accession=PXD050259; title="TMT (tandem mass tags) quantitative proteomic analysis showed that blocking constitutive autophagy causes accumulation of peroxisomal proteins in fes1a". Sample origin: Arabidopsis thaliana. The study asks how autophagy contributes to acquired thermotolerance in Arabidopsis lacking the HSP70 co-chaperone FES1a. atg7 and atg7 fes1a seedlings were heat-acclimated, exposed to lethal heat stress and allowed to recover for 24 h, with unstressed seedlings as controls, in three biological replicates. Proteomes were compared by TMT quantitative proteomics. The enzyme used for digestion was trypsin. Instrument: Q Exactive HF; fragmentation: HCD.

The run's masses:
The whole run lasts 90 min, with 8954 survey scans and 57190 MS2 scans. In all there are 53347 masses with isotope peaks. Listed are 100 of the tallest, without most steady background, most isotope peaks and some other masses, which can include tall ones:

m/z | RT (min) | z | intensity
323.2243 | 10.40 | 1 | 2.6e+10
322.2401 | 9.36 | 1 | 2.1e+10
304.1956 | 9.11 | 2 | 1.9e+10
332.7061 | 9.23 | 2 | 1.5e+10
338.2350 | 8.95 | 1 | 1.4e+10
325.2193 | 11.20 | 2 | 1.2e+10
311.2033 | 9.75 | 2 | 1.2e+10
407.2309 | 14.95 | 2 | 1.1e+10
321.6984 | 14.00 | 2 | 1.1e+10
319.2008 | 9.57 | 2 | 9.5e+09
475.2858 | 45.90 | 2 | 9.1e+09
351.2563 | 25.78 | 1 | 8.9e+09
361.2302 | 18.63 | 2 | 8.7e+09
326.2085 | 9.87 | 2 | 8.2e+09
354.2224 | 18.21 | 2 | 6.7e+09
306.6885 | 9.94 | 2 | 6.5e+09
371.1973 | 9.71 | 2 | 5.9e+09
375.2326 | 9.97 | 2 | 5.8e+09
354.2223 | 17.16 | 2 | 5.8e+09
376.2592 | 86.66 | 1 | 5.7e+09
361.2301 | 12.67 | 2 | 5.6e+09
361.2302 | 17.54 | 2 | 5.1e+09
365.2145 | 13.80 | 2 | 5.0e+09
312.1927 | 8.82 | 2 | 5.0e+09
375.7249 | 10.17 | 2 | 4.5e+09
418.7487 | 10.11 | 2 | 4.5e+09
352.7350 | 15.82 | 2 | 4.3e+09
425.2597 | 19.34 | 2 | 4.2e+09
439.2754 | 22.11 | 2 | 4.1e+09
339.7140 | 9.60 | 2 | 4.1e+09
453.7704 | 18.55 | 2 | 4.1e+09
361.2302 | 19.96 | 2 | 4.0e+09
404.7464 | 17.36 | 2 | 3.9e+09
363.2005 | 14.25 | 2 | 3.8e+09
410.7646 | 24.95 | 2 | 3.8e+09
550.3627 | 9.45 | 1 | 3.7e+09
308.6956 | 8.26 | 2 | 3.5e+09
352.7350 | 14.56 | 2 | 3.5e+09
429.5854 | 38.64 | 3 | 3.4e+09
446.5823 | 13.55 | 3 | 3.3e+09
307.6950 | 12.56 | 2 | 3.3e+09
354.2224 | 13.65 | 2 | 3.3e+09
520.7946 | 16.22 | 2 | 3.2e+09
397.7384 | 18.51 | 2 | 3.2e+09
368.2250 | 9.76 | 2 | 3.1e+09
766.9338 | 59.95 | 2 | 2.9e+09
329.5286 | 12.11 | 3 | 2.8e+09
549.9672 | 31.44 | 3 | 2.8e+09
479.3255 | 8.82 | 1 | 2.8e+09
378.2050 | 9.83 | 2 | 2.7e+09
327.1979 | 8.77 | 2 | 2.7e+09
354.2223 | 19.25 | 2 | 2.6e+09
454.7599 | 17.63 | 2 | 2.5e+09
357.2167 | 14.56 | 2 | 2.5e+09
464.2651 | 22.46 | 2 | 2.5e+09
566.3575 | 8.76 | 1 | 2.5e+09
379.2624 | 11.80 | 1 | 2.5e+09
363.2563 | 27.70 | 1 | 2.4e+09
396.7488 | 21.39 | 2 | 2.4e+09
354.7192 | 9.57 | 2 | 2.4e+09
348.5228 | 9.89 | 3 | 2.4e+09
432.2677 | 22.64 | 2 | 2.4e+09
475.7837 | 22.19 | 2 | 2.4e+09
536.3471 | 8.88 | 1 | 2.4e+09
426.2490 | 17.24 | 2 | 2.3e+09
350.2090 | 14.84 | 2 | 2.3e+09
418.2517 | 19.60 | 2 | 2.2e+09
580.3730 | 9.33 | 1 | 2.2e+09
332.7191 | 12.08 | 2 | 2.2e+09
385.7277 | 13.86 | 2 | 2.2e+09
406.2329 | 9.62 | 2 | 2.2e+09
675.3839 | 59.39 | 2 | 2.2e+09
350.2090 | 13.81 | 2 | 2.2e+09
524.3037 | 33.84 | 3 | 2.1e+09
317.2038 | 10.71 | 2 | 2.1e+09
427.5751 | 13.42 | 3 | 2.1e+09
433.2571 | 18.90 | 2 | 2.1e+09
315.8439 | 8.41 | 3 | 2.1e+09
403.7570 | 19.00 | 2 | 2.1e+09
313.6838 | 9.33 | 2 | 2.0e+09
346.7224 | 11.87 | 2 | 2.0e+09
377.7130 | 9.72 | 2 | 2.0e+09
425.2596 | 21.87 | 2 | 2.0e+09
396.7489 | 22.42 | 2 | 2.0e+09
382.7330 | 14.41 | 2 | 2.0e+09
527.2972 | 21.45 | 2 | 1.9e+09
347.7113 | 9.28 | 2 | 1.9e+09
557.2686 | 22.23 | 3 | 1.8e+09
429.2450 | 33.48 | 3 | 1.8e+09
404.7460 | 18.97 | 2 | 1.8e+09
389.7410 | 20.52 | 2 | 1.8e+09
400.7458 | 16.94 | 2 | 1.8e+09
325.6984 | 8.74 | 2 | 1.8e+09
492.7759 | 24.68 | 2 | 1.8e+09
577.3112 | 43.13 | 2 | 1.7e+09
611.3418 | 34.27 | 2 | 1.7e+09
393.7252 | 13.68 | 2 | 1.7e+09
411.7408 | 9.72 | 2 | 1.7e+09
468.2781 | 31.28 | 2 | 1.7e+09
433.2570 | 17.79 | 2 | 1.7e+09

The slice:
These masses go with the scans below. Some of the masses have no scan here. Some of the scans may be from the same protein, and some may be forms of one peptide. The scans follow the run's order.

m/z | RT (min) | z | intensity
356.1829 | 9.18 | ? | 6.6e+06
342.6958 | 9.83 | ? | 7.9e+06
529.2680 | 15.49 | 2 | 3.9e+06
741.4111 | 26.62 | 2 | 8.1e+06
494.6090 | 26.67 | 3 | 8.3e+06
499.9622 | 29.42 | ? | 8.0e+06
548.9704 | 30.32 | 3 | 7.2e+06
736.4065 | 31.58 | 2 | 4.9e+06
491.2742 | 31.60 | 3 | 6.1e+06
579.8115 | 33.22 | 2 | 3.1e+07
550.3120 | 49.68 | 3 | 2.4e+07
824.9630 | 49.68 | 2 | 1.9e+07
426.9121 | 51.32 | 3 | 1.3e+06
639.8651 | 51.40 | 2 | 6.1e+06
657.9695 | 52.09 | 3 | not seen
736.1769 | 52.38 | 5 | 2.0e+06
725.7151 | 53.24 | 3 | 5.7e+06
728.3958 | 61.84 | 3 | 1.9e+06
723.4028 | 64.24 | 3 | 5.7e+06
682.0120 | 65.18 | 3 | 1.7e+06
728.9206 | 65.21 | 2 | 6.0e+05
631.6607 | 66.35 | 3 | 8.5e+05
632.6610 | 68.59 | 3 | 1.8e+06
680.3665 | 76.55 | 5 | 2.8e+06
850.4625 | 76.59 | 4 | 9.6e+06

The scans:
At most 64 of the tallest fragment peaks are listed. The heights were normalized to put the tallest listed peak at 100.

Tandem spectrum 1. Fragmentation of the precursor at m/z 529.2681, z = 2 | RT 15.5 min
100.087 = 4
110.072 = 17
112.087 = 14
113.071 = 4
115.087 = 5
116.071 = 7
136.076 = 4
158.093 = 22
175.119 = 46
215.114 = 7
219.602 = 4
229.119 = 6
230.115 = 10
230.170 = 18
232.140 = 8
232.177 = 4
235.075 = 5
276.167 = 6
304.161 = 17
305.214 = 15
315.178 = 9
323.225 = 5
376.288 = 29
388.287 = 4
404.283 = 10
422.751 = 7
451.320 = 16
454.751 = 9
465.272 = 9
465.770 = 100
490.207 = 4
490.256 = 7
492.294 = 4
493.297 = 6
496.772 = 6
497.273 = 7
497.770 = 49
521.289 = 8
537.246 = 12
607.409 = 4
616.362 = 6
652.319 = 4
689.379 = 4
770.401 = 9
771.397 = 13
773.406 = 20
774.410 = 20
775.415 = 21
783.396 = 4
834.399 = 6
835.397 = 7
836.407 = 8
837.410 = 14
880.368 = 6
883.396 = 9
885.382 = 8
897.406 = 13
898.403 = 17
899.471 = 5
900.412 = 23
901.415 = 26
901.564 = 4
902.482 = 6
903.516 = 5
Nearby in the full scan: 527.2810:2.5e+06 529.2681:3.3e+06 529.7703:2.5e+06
Suggested sequence: (tmtpro)-SEMSSGR (prob. 0.90)
From: Probable serine/threonine protein kinase IREH1 (IREH1, F4J6F6)
Explained peaks:
112.09,imm(R-NH3)
158.09,y1-NH3
175.12,y1
215.11,y2-NH3
232.14,y2
305.21,intact tag
493.30,a2
521.29,b2
537.25,y5

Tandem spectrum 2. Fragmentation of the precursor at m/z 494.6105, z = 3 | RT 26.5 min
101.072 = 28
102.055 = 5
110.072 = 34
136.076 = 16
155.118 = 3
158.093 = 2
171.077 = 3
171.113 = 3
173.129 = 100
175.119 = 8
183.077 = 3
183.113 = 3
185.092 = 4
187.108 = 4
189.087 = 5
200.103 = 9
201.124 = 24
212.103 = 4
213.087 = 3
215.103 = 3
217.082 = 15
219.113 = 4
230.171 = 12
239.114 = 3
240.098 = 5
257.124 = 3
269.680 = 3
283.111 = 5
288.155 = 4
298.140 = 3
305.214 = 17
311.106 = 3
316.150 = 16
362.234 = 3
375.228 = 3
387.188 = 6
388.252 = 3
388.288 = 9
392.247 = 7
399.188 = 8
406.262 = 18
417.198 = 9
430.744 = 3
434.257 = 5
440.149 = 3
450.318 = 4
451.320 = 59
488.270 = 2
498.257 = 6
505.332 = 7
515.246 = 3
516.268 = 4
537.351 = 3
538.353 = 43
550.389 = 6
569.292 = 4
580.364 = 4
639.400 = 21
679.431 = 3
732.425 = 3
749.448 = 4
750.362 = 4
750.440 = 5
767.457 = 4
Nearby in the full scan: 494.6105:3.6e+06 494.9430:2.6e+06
Suggested sequence: TVTDVAQQTSK(tmtpro) (prob. 0.95)
From: Calcium sensing receptor, chloroplastic (CAS, Q9FN48)
Explained peaks:
101.07,imm(Q)
171.08,int(TS-H2O)
171.11,int(VA)
173.13,a2
183.11,b2-H2O
187.11,int(DV-CO)
189.09,int(TS)
200.10,int(AQ)
201.12,b2
215.10,int(DV)
217.08,int(TD)
257.12,int(QQ)
269.68,y2++
298.14,int(VTD-H2O)
305.21,intact tag
316.15,int(VTD)
375.23,y4-H2O++
387.19,int(TDVA)
399.19,b4-H2O
417.20,b4
451.32,y1
488.27,a5
498.26,b5-H2O
516.27,b5
538.35,y2
569.29,b6-H2O
639.40,y3
749.45,y4-H2O
767.46,y4

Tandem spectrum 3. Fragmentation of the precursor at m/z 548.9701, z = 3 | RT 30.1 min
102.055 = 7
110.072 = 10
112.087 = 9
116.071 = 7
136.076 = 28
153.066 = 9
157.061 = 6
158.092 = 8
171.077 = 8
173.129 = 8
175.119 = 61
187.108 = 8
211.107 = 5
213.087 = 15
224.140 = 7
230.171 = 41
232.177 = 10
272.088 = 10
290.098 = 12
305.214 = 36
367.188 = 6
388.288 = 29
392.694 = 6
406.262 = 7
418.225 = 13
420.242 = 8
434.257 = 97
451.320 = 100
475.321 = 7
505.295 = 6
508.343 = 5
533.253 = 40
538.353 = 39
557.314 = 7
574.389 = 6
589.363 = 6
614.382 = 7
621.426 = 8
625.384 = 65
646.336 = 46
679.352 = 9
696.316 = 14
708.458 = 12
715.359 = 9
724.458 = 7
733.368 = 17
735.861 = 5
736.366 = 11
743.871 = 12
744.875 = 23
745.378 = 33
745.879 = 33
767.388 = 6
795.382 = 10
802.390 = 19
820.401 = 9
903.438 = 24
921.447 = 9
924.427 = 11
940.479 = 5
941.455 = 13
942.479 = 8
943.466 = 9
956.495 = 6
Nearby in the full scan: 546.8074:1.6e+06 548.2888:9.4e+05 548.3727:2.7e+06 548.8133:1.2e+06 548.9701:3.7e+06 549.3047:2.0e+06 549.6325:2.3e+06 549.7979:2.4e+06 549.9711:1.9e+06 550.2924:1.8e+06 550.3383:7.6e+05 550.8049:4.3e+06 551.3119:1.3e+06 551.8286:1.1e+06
Suggested sequence: (tmtpro)-EPDSSTVSSK(tmtpro) (prob. 0.99)
From: Light-harvesting complex-like protein 3 isotype 2, chloroplastic (LIL3.2, Q6NKS4)
Explained peaks:
102.06,imm(E)
272.09,int(DSS-H2O)
290.10,int(DSS)
305.21,intact tag
406.26,a1
434.26,b1
451.32,y1
538.35,y2
625.38,y3
646.34,b3
715.36,b4-H2O
724.46,y4
733.37,b4
802.39,b5-H2O
820.40,b5
903.44,b6-H2O
921.45,b6

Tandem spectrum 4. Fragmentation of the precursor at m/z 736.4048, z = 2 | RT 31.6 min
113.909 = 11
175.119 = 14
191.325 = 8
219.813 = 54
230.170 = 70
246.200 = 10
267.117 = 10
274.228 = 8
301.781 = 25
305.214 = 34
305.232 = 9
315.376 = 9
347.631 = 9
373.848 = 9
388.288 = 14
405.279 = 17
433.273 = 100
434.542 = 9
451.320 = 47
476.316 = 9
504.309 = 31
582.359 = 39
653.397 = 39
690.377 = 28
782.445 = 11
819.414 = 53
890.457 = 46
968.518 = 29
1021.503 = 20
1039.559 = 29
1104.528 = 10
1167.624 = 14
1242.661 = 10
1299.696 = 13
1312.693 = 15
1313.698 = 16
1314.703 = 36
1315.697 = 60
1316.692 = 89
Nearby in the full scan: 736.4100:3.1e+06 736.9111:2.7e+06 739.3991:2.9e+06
Suggested sequence: (tmtpro)-QAGEEAMK(tmtpro) (prob. 0.99)
From: Calcium sensing receptor, chloroplastic (CAS, Q9FN48)
Explained peaks:
305.21,intact tag
405.28,a1
433.27,b1
451.32,y1
476.32,a2
504.31,b2
582.36,y2
653.40,y3
690.38,b4
782.45,y4
819.41,b5
890.46,b6
968.52,y6
1021.50,b7
1039.56,y7

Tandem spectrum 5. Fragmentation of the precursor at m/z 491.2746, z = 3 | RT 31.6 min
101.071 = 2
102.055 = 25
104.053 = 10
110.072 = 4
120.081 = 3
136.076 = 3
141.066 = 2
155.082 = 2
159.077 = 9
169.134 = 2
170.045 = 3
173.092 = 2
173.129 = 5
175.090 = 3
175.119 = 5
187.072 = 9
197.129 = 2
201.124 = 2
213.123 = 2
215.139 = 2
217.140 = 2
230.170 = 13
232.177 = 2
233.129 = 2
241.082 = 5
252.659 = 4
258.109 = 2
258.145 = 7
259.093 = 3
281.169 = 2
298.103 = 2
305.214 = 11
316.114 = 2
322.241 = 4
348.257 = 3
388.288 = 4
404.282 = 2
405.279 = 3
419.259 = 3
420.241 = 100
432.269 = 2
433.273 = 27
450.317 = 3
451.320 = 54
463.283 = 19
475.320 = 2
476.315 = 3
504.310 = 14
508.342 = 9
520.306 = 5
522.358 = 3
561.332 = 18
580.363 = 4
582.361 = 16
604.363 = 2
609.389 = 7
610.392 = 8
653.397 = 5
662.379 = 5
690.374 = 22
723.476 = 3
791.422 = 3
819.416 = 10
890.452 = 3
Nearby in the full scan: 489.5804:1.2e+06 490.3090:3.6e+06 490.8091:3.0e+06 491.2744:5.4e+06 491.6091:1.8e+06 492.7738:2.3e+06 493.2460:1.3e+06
The same neutral mass as scan 4, at another charge and at about the same time. Recurring here: that scan's b1, b2, b4, b5, b6, y1, y2 and y3.
Suggested sequence: (tmtpro)-QAGEEAMK(tmtpro) (prob. 0.99)
From: Calcium sensing receptor, chloroplastic (CAS, Q9FN48)
Explained peaks:
101.07,imm(Q)
102.06,imm(E)
104.05,imm(M)
258.11,int(AGE)
298.10,int(GEE-H2O)
305.21,intact tag
316.11,int(GEE)
405.28,a1
433.27,b1
451.32,y1
476.32,a2
504.31,b2
561.33,b3
582.36,y2
653.40,y3
662.38,a4
690.37,b4
791.42,a5
819.42,b5
890.45,b6

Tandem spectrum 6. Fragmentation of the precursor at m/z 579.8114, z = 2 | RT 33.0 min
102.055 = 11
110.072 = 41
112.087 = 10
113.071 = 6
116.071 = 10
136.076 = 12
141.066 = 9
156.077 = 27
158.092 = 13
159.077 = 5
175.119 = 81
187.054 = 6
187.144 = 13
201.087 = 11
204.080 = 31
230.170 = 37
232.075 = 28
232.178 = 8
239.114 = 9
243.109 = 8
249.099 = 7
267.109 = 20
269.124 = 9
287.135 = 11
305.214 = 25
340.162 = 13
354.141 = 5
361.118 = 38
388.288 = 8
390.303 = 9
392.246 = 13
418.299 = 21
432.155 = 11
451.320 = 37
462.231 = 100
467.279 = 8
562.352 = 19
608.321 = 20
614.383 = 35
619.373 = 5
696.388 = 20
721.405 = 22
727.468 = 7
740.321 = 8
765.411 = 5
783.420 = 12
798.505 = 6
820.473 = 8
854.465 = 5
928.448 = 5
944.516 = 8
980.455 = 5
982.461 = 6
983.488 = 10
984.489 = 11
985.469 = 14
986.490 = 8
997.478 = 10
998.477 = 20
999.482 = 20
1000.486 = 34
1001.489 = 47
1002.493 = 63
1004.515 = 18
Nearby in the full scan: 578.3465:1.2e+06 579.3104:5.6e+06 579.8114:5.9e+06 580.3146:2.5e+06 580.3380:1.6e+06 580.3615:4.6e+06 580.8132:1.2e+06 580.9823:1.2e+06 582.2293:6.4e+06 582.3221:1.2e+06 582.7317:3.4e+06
Suggested sequence: (tmtpro)-IYDSAER selected as M+1 (prob. 0.95)
From: Uncharacterized protein At1g32220, chloroplastic (At1g32220, Q9FVR6)
Explained peaks:
102.06,imm(E)
112.09,imm(R-NH3)
136.08,imm(Y)
158.09,y1-NH3
175.12,y1
287.14,y2-NH3
305.21,intact tag
390.30,a1
418.30,b1
462.23,y4
696.39,b3
740.32,y6
765.41,b4-H2O
783.42,b4
854.47,b5

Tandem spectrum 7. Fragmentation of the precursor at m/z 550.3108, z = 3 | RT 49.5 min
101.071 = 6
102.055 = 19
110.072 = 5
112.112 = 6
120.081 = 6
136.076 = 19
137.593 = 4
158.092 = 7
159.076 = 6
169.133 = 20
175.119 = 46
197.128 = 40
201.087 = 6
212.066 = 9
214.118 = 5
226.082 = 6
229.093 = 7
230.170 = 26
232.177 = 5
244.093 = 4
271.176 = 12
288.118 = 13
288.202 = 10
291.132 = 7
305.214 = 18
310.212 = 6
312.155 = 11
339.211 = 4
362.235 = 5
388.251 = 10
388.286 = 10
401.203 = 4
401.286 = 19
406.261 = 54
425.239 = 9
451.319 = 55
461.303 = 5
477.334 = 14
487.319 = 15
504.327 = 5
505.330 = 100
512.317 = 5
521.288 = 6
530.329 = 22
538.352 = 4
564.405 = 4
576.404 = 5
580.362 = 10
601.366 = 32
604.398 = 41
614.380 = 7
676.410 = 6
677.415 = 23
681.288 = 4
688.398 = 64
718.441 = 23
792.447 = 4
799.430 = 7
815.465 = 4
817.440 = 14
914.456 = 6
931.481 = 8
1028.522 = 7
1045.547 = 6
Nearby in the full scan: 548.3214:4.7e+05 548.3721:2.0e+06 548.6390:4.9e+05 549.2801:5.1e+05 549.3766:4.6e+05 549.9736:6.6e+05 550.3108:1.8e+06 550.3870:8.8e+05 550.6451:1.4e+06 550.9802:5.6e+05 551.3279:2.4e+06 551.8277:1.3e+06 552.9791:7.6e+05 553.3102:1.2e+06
Suggested sequence: (tmtpro)-TVVNNESAEIIR (prob. 0.99)
From: hypothetical protein (AT9943_LOCUS16128, A0A7G2EZL9)
Explained peaks:
102.06,imm(E)
158.09,y1-NH3
159.08,int(SA)
175.12,y1
201.09,int(AE)
214.12,int(VN)
226.08,int(NE-H2O)
229.09,int(NN)
244.09,int(NE)
271.18,y2-NH3
288.12,int(ESA)
288.20,y2
305.21,intact tag
401.20,int(SAEI)
401.29,y3
406.26,b1
477.33,a2
487.32,b2-H2O
505.33,b2
512.32,y4-H2O
530.33,y4
576.40,a3
601.37,y5
604.40,b3
688.40,y6
718.44,b4
799.43,y7-H2O
817.44,y7
914.46,y8-NH3
931.48,y8

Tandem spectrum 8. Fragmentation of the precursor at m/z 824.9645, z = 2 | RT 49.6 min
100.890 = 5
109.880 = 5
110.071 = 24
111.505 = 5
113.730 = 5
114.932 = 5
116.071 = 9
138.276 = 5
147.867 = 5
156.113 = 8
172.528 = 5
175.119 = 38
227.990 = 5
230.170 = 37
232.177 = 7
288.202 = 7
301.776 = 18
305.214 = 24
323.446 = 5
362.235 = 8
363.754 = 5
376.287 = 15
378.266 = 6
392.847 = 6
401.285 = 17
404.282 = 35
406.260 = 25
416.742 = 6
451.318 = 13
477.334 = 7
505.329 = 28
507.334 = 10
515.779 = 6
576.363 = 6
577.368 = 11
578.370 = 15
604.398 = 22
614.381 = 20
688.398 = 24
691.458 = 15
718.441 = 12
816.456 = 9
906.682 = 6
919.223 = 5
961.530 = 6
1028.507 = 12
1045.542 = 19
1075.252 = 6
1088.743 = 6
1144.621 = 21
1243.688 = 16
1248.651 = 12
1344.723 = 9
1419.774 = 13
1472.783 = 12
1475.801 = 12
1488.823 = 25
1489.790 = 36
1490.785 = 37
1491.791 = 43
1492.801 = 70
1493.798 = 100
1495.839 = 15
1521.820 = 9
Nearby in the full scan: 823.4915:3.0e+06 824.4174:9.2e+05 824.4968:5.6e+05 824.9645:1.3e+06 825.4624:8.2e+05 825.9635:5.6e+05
Same neutral mass as scan 7, at another charge and at about the same time. Recurring here: scan 7's b1, b2, b3, b4, y1, y2, y3 and y6.
Suggested sequence: (tmtpro)-TVVNNESAEIIR (prob. 0.99)
From: hypothetical protein (AT9943_LOCUS16128, A0A7G2EZL9)
Explained peaks:
175.12,y1
288.20,y2
305.21,intact tag
378.27,a1
401.29,y3
406.26,b1
477.33,a2
505.33,b2
604.40,b3
688.40,y6
718.44,b4
816.46,prec-NH3++
961.53,b6
1028.51,y9-NH3
1045.54,y9
1243.69,y11
1248.65,b9
1344.72,b10-NH3

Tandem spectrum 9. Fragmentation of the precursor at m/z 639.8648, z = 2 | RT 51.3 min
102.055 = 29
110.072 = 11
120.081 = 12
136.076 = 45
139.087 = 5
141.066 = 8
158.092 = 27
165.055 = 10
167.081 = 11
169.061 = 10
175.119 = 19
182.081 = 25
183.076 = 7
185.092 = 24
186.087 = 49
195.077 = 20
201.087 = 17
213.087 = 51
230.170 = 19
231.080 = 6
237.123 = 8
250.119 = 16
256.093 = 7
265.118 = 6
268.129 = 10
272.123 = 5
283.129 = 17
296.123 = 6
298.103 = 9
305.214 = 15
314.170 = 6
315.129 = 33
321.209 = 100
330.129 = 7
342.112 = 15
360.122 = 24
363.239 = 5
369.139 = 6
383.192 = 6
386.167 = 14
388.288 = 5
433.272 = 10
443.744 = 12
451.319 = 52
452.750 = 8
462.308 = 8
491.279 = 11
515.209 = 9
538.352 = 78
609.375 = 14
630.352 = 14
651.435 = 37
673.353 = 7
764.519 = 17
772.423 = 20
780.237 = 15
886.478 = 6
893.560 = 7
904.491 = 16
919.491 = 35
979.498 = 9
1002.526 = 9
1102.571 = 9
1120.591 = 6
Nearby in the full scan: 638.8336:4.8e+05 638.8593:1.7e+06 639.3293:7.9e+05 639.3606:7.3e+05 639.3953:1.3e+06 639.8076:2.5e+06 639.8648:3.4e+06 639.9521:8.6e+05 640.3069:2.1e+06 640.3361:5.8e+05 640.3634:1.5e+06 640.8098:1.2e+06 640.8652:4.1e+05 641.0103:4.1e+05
Suggested sequence: NAEAELLSK(tmtpro) (prob. 0.99)
From: Uncharacterized protein At1g32220, chloroplastic (At1g32220, Q9FVR6)
Explained peaks:
102.06,imm(E)
158.09,a2
169.06,b2-NH3
186.09,b2
272.12,int(AEA)
298.10,b3-NH3
305.21,intact tag
314.17,int(AEL)
315.13,b3
330.13,int(EAE)
369.14,b4-NH3
386.17,b4
451.32,y1
515.21,b5
538.35,y2
651.44,y3
764.52,y4
893.56,y5

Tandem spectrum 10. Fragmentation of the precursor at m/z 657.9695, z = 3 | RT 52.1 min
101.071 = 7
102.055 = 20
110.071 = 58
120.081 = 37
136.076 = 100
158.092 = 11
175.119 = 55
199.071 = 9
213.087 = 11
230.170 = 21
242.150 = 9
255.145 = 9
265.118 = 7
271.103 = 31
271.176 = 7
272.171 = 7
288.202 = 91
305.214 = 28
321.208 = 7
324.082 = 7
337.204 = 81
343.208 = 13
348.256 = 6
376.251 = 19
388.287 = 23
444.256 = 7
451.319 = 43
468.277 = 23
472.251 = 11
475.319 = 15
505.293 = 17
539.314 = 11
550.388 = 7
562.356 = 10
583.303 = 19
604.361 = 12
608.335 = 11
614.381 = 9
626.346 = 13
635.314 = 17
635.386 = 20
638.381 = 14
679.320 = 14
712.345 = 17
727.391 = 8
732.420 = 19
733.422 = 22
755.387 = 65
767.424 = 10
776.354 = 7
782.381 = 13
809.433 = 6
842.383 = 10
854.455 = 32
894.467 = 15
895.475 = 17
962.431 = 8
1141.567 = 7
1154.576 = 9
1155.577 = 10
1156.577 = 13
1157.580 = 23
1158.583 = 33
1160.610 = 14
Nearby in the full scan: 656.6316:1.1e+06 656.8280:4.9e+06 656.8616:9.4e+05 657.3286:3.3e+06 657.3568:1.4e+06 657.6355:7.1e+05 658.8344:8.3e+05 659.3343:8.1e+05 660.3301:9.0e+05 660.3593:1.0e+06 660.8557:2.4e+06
Suggested sequence: (tmtpro)-YDESSDSTFYEAPR selected as M+1 (prob. 0.99)
From: Methyltransferase type 11 domain-containing protein (At4g29590, A0A178UTX2)
Explained peaks:
102.06,imm(E)
120.08,imm(F)
136.08,imm(Y)
158.09,y1-NH3
175.12,y1
255.15,y2-NH3
272.17,y2
305.21,intact tag
343.21,y3
468.28,b1
472.25,y4
583.30,b2
635.31,y5
712.35,b3
782.38,y6

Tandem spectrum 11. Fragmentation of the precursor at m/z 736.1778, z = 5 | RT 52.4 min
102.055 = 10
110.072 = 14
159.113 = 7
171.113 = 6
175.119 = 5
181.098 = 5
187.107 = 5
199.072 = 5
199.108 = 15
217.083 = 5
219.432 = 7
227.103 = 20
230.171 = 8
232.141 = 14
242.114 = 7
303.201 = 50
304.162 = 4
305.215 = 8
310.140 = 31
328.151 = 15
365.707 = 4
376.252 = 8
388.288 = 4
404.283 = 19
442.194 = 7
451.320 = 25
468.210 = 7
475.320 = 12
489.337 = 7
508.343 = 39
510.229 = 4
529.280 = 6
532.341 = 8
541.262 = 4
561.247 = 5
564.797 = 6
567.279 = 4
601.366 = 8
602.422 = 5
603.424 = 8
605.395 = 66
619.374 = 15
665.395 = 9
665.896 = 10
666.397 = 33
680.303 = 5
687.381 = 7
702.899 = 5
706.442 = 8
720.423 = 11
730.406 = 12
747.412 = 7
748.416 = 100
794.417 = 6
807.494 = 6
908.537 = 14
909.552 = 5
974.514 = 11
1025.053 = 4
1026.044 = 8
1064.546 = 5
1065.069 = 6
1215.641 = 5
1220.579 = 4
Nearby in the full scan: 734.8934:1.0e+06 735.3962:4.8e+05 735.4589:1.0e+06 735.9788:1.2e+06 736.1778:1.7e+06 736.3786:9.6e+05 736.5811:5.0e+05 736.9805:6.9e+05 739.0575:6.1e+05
Suggested sequence: (tmtpro)-VAGSEPETASVSEPTENVEQDAHVTTTPGK(tmtpro) selected as M+1 (prob. 0.90)
From: Membrane steroid-binding protein 1 (MSBP1, Q9XFM6)
Explained peaks:
102.06,imm(E)
110.07,imm(H)
159.11,int(SV-CO)
171.11,int(PT-CO)
181.10,int(PT-H2O)
187.11,int(SV)
199.07,int(SE-H2O)
199.11,int(PT)
217.08,int(SE)
227.10,int(EP)
303.20,y3++
305.22,intact tag
310.14,int(PET-H2O)
328.15,int(PET)
404.28,b1
442.19,int(PTEN)
451.32,y1
475.32,b2
508.34,y2
532.34,b3
541.26,int(PTENV)
601.37,b4-H2O
605.40,y3
619.37,b4
706.44,y4
720.42,a5
730.41,b5-H2O
748.42,b5
794.42,y12++
807.49,y5
908.54,y6
974.51,b7
1064.55,y17++

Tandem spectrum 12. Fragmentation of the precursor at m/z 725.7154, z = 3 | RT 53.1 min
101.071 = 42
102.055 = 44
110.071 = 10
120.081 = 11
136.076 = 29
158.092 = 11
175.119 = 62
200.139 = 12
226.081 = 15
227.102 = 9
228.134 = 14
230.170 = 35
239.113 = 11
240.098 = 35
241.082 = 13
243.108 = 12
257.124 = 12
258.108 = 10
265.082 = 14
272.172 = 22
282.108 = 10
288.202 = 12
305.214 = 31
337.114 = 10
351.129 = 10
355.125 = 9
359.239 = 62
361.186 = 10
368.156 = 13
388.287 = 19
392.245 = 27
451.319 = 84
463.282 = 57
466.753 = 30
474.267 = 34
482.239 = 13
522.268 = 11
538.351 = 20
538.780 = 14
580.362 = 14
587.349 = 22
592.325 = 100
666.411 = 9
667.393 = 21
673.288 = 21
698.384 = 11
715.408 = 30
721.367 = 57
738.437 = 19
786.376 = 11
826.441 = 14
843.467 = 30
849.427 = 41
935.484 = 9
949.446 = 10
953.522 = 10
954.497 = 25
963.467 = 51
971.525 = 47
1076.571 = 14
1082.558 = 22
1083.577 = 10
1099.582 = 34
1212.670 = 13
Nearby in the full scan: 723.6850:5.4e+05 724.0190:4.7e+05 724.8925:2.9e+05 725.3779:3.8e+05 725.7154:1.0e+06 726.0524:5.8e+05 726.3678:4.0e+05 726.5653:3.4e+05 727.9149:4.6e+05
Suggested sequence: (tmtpro)-SAEEQNLQQQQLDALR (prob. 0.99)
From: RNA-binding motif protein 25 (RBM25, Q8VY15)
Explained peaks:
101.07,imm(Q)
102.06,imm(E)
158.09,y1-NH3
175.12,y1
200.14,int(NL-CO)
228.13,int(NL)
240.10,int(EQ-H2O)
243.11,int(QN)
257.12,int(QQ)
258.11,int(EQ)
288.20,y2
305.21,intact tag
359.24,y3
392.25,b1
463.28,b2
474.27,y4
587.35,y5
592.33,b3
698.38,y6-NH3
715.41,y6
721.37,b4
826.44,y7-NH3
843.47,y7
849.43,b5
953.52,y8-H2O
954.50,y8-NH3
963.47,b6
971.53,y8
1082.56,y9-NH3
1099.58,y9
1212.67,y10

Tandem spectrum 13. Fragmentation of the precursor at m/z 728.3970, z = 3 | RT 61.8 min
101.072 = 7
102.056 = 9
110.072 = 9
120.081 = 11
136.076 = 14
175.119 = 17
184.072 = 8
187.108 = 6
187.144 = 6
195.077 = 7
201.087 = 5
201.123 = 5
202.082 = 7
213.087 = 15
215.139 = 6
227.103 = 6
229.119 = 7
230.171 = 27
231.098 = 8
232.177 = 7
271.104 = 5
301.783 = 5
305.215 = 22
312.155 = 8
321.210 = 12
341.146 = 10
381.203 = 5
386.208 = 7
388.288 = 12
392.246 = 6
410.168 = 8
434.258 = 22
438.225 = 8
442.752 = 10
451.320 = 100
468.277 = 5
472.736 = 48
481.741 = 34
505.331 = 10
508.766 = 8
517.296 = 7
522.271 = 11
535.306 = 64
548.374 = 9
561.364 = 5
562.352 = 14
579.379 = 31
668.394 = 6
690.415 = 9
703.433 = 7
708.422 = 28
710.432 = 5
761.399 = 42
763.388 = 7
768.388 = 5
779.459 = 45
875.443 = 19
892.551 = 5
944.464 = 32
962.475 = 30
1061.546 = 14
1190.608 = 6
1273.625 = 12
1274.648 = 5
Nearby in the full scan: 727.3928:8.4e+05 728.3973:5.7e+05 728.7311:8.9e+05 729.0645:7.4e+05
Suggested sequence: (tmtpro)-ETPENSVETIAEQK(tmtpro) (prob. 0.99)
From: Uncharacterized protein (AXX17_At5g17630, A0A178UIN7)
Explained peaks:
101.07,imm(Q)
102.06,imm(E)
184.07,int(NS-H2O)
187.11,int(SV)
187.14,int(TI-CO)
201.09,int(AE)
201.12,int(VE-CO)
202.08,int(NS)
213.09,int(ET-H2O)
215.14,int(TI)
227.10,int(PE)
229.12,int(VE)
231.10,int(ET)
305.22,intact tag
341.15,int(PEN)
434.26,b1
451.32,y1
517.30,b2-H2O
535.31,b2
562.35,y2-NH3
579.38,y2
690.42,y3-H2O
708.42,y3
761.40,b4
779.46,y4
875.44,b5
892.55,y5
944.46,b6-H2O
962.48,b6
1061.55,b7
1273.63,b9-H2O

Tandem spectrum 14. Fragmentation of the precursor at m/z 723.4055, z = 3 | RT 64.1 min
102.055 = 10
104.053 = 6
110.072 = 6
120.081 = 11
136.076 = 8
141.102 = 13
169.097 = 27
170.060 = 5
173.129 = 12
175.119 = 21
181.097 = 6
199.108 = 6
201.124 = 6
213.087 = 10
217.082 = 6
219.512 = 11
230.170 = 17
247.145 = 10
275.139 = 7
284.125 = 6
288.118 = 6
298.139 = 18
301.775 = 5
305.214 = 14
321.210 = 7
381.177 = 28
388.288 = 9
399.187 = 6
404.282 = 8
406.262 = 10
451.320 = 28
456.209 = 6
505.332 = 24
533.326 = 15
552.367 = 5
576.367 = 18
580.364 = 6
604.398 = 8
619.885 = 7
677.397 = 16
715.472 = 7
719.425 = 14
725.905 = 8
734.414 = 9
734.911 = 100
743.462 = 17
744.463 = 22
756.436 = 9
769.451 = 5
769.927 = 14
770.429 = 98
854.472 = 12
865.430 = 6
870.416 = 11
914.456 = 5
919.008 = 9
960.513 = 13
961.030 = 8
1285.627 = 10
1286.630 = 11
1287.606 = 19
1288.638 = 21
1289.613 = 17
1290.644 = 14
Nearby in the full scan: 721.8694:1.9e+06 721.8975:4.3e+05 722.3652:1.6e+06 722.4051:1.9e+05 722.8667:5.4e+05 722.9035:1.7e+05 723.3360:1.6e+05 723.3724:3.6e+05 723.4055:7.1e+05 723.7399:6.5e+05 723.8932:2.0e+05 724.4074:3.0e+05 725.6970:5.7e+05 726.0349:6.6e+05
Suggested sequence: (tmtpro)-TVVDK(tmtpro)SDDAPAETVL (prob. 0.99)
From: Membrane steroid-binding protein 1 (MSBP1, Q9XFM6)
Explained peaks:
102.06,imm(E)
284.13,int(DAP)
298.14,int(PAE)
305.21,intact tag
399.19,int(PAET)
406.26,b1
505.33,b2
576.37,b5++
604.40,b3
619.89,b6++
677.40,b7++
719.43,b4
725.91,b8-H2O++
734.91,b8++
770.43,b9++
854.47,b11++
960.51,b13-H2O++

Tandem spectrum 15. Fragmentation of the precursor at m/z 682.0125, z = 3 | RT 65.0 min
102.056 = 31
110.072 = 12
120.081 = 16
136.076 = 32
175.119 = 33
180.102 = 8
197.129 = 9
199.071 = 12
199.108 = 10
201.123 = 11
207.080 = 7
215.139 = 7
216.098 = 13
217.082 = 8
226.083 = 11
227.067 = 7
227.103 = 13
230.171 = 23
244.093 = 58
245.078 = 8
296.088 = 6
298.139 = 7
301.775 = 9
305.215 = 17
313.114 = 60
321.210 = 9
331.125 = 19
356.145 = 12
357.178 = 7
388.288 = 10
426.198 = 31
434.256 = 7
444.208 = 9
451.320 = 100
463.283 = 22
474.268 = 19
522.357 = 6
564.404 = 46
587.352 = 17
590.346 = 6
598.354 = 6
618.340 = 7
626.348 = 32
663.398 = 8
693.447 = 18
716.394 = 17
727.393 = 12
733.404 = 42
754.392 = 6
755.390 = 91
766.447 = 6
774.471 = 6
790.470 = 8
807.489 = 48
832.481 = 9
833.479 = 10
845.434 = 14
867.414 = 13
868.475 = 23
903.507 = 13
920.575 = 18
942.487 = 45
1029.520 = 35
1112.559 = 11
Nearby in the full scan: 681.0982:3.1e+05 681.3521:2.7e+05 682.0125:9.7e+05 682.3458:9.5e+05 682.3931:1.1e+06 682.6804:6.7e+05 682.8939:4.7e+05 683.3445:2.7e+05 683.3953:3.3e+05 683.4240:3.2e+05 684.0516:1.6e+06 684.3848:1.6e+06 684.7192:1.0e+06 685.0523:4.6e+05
Suggested sequence: (tmtpro)-GTYEIM(ox)SPEEIGLER (prob. 0.99)
From: 2-isopropylmalate synthase 2, chloroplastic (IPMS2, Q9C550)
Explained peaks:
102.06,imm(E)
136.08,imm(Y)
175.12,y1
305.22,intact tag
356.15,int(PEE)
463.28,b2
474.27,y4
587.35,y5
598.35,a3
626.35,b3
716.39,y6
727.39,a4
755.39,b4
845.43,y7
868.48,b5
942.49,y8
1029.52,y9
1112.56,y10-CH4SO

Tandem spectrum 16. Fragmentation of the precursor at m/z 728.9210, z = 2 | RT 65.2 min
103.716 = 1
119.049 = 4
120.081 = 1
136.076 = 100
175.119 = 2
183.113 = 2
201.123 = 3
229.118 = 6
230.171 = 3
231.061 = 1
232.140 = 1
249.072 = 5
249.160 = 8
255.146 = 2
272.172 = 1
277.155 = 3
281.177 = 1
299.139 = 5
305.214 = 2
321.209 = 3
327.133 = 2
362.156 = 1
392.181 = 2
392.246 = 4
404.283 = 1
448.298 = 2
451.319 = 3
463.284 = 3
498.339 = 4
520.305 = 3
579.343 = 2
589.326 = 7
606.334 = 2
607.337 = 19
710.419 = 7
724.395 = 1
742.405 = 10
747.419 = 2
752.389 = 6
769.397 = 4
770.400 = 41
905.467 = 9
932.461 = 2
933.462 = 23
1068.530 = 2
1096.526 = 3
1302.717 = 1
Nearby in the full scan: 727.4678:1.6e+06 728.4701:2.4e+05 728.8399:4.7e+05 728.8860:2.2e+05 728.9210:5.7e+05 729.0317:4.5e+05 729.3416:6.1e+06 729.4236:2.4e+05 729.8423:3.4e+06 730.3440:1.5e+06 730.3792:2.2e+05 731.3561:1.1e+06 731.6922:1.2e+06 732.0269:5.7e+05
Suggested sequence: (tmtpro)-VVEDPDLLPR (prob. 0.90)
From: Heat stress transcription factor C-1 (HSFC1, Q9LV52)
Explained peaks:
175.12,y1
255.15,y2-NH3
272.17,y2
305.21,intact tag
404.28,b1
498.34,y4
710.42,y6
747.42,b4

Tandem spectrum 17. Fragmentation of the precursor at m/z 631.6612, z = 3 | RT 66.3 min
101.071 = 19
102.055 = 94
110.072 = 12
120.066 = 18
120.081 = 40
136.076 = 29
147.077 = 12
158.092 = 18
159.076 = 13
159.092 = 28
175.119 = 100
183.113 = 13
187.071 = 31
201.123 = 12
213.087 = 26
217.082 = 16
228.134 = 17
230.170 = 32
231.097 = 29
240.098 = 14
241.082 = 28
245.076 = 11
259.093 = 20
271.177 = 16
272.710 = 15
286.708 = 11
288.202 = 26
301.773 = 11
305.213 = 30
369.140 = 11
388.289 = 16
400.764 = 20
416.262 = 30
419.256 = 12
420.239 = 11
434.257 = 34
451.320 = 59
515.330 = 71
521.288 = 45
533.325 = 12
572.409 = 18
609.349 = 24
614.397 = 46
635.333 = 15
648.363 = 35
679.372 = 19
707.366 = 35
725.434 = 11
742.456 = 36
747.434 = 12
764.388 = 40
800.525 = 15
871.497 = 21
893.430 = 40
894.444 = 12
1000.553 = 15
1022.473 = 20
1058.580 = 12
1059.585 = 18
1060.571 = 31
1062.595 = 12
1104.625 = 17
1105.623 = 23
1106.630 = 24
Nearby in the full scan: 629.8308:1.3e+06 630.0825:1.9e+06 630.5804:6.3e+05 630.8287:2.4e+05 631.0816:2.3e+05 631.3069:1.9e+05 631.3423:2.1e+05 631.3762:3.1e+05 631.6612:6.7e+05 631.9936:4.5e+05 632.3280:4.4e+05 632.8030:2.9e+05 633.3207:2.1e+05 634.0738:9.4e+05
Suggested sequence: (tmtpro)-ESWGEEEQVVQLR (prob. 0.99)
From: Probable serine/threonine protein kinase IREH1 (IREH1, F4J6F6)
Explained peaks:
101.07,imm(Q)
102.06,imm(E)
158.09,y1-NH3
159.08,int(GE-CO)
159.09,imm(W)
175.12,y1
187.07,int(GE)
228.13,int(QV)
231.10,int(EE-CO)
241.08,int(EE-H2O)
259.09,int(EE)
271.18,y2-NH3
288.20,y2
305.21,intact tag
416.26,y3
434.26,b1
515.33,y4
521.29,b2
614.40,y5
679.37,a3
707.37,b3
725.43,y6-NH3
742.46,y6
764.39,b4
871.50,y7
893.43,b5
1022.47,b6

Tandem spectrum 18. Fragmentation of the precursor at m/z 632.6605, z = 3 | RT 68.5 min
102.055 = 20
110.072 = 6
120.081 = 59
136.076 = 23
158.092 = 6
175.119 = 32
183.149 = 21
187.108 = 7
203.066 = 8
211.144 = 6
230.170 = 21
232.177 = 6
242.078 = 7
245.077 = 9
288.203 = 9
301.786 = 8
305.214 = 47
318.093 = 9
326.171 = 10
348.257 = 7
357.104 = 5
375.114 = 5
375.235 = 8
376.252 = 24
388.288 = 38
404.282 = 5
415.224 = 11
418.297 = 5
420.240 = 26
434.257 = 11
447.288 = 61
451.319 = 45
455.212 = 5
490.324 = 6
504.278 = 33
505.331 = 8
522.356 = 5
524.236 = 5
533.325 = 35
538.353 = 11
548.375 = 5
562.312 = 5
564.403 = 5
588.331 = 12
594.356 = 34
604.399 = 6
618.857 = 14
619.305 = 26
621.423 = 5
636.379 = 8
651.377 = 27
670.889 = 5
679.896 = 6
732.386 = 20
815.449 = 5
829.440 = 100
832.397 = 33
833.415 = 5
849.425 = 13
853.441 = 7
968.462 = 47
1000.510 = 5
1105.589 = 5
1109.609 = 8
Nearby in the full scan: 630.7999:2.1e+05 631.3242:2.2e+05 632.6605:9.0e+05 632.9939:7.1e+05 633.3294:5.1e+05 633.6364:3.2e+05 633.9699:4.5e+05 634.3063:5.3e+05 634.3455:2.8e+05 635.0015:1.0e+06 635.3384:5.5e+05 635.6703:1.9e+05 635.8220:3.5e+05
Suggested sequence: (tmtpro)-AAFGSDDVPLDESIR (prob. 0.99)
From: hypothetical protein (AT9943_LOCUS16128, A0A7G2EZL9)
Explained peaks:
102.06,imm(E)
120.08,imm(F)
158.09,y1-NH3
175.12,y1
183.15,int(PL-CO)
203.07,int(SD)
211.14,int(PL)
245.08,int(DE)
288.20,y2
305.21,intact tag
318.09,int(SDD)
326.17,int(PLD)
348.26,a1
375.11,int(GSDD)
375.24,y3
376.25,b1
415.22,y7++
447.29,b2
455.21,int(PLDE)
504.28,y4
594.36,b3
619.31,y5
651.38,b4
732.39,y6
829.44,y7
853.44,b6
968.46,b7

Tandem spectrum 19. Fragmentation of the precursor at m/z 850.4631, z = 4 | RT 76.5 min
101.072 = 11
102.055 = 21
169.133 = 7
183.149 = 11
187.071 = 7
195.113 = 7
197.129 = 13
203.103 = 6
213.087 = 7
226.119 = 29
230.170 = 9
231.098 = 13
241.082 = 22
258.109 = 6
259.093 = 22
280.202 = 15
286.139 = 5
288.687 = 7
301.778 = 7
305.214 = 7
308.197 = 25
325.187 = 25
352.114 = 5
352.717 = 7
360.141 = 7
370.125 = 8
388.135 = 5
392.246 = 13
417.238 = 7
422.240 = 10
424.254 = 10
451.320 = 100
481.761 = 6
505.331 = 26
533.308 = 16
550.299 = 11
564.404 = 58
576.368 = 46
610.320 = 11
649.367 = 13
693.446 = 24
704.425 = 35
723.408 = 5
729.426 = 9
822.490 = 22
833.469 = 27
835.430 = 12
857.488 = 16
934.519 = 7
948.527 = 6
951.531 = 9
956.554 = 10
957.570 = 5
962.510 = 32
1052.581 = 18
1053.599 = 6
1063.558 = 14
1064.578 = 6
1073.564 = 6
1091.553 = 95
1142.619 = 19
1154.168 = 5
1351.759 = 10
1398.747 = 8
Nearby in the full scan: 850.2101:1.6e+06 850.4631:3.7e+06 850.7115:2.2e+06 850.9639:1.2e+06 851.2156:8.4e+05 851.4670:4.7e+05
Suggested sequence: (tmtpro)-SLAQEEEPPIPQPVQVGEITEEELK(tmtpro) selected as M+1 (prob. 0.98)
From: Membrane steroid-binding protein 1 (MSBP1, Q9XFM6)
Explained peaks:
101.07,imm(Q)
102.06,imm(E)
169.13,int(PV-CO)
187.07,int(GE)
195.11,int(PP)
197.13,int(PV)
203.10,int(TE-CO)
213.09,int(TE-H2O)
226.12,int(PQ)
231.10,int(TE)
241.08,int(EE-H2O)
258.11,int(QE)
259.09,int(EE)
286.14,int(VGE)
305.21,intact tag
308.20,int(PPI)
325.19,int(QPV)
360.14,int(TEE)
370.13,int(EEE-H2O)
388.14,int(EEE)
392.25,b1
422.24,int(PQPV)
424.25,int(PVQV)
451.32,y1
505.33,b2
533.31,int(PPIPQ)
550.30,int(PQPVQ)
564.40,y2
576.37,b3
610.32,int(PVQVGE)
649.37,int(PQPVQV)
693.45,y3
704.43,b4
822.49,y4
833.47,b5
934.52,a6
951.53,y5
962.51,b6
1052.58,y6
1063.56,a7
1091.55,b7
1398.75,b10

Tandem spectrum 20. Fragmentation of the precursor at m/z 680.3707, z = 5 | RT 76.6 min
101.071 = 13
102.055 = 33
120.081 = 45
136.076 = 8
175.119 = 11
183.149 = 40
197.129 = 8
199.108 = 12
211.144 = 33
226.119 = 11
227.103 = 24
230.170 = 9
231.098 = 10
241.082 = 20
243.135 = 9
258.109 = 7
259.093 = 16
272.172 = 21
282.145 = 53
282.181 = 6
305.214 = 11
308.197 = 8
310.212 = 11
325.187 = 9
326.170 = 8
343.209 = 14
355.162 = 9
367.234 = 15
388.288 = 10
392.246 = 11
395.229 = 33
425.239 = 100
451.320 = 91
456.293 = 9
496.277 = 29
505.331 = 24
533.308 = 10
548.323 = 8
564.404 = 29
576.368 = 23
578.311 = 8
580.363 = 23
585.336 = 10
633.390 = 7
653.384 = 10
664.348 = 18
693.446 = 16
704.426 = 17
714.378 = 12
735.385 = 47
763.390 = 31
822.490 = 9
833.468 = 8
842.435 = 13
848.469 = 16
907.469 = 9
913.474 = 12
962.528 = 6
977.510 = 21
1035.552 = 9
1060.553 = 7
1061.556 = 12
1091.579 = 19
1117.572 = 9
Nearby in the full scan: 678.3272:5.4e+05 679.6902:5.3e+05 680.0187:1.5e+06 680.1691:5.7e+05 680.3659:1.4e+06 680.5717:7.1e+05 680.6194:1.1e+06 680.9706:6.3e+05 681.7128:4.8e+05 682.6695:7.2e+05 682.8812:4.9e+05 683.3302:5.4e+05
Suggested sequence: (tmtpro)-SLAQEEEPPIPQPVQVGEITEEELK(tmtpro) (prob. 0.90)
From: Membrane steroid-binding protein 1 (MSBP1, Q9XFM6)
Explained peaks:
101.07,imm(Q)
102.06,imm(E)
305.21,intact tag
308.20,int(PPI)
325.19,int(QPV)
392.25,b1
451.32,y1
505.33,b2
533.31,int(PPIPQ)
564.40,y2
576.37,b3
693.45,y3
704.43,b4
822.49,y4
833.47,b5
1035.55,y6-NH3

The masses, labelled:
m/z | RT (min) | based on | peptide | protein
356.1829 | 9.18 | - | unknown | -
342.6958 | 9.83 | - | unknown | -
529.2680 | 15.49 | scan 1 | (tmtpro)-SEMSSGR | IREH1
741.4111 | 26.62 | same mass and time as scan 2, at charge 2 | TVTDVAQQTSK(tmtpro) | CAS
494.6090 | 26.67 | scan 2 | TVTDVAQQTSK(tmtpro) | CAS
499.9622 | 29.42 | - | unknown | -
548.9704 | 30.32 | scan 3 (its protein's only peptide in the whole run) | (tmtpro)-EPDSSTVSSK(tmtpro) | LIL3.2 (rests on one peptide)
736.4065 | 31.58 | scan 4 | (tmtpro)-QAGEEAMK(tmtpro) | CAS
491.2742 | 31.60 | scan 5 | (tmtpro)-QAGEEAMK(tmtpro) | CAS
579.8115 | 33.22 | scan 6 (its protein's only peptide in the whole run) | (tmtpro)-IYDSAER selected as M+1 | At1g32220 (rests on one peptide)
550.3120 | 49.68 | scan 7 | (tmtpro)-TVVNNESAEIIR | hypothetical protein (A0A7G2EZL9)
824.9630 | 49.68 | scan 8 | (tmtpro)-TVVNNESAEIIR | hypothetical protein (A0A7G2EZL9)
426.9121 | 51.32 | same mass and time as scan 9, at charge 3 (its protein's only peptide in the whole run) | NAEAELLSK(tmtpro) | At1g32220 (rests on one peptide)
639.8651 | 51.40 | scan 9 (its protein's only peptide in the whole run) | NAEAELLSK(tmtpro) | At1g32220 (rests on one peptide)
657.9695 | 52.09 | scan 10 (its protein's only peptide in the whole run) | (tmtpro)-YDESSDSTFYEAPR selected as M+1 | Methyltransferase type 11 domain-containing protein (A0A178UTX2) (rests on one peptide)
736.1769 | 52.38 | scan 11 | (tmtpro)-VAGSEPETASVSEPTENVEQDAHVTTTPGK(tmtpro) selected as M+1 | MSBP1
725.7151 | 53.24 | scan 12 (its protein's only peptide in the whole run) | (tmtpro)-SAEEQNLQQQQLDALR | RBM25 (rests on one peptide)
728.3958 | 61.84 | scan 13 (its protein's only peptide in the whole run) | (tmtpro)-ETPENSVETIAEQK(tmtpro) | Uncharacterized protein (A0A178UIN7) (rests on one peptide)
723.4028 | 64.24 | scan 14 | (tmtpro)-TVVDK(tmtpro)SDDAPAETVL | MSBP1
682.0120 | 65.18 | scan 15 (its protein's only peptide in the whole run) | (tmtpro)-GTYEIM(ox)SPEEIGLER | IPMS2 (rests on one peptide)
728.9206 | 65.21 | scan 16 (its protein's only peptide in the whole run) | (tmtpro)-VVEDPDLLPR | HSFC1 (rests on one peptide)
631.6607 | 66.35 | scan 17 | (tmtpro)-ESWGEEEQVVQLR | IREH1
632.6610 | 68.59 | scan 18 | (tmtpro)-AAFGSDDVPLDESIR | hypothetical protein (A0A7G2EZL9)
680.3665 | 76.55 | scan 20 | (tmtpro)-SLAQEEEPPIPQPVQVGEITEEELK(tmtpro) | MSBP1
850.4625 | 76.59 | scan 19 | (tmtpro)-SLAQEEEPPIPQPVQVGEITEEELK(tmtpro) selected as M+1 | MSBP1

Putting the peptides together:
- Scans 1 and 17: 2 peptides of Probable serine/threonine protein kinase IREH1 (IREH1, F4J6F6). These scans cover residues 241-247 and 431-443 of its 1296 residues.
- Scans 2, 4 and 5: 2 peptides of Calcium sensing receptor, chloroplastic (CAS, Q9FN48). These scans cover residues 115-122 and 155-165 of its 387 residues.
- Scans 6 and 9: 2 peptides of Uncharacterized protein At1g32220, chloroplastic (At1g32220, Q9FVR6). These scans cover residues 191-199 and 235-241 of its 296 residues.
- Scans 7, 8 and 18: 2 peptides of hypothetical protein (AT9943_LOCUS16128, A0A7G2EZL9). These scans cover residues 169-183 and 1512-1523 of its 1761 residues.
- Scans 11, 14, 19 and 20: 3 peptides of Membrane steroid-binding protein 1 (MSBP1, Q9XFM6). These scans cover residues 57-81 and 172-216 of its 220 residues.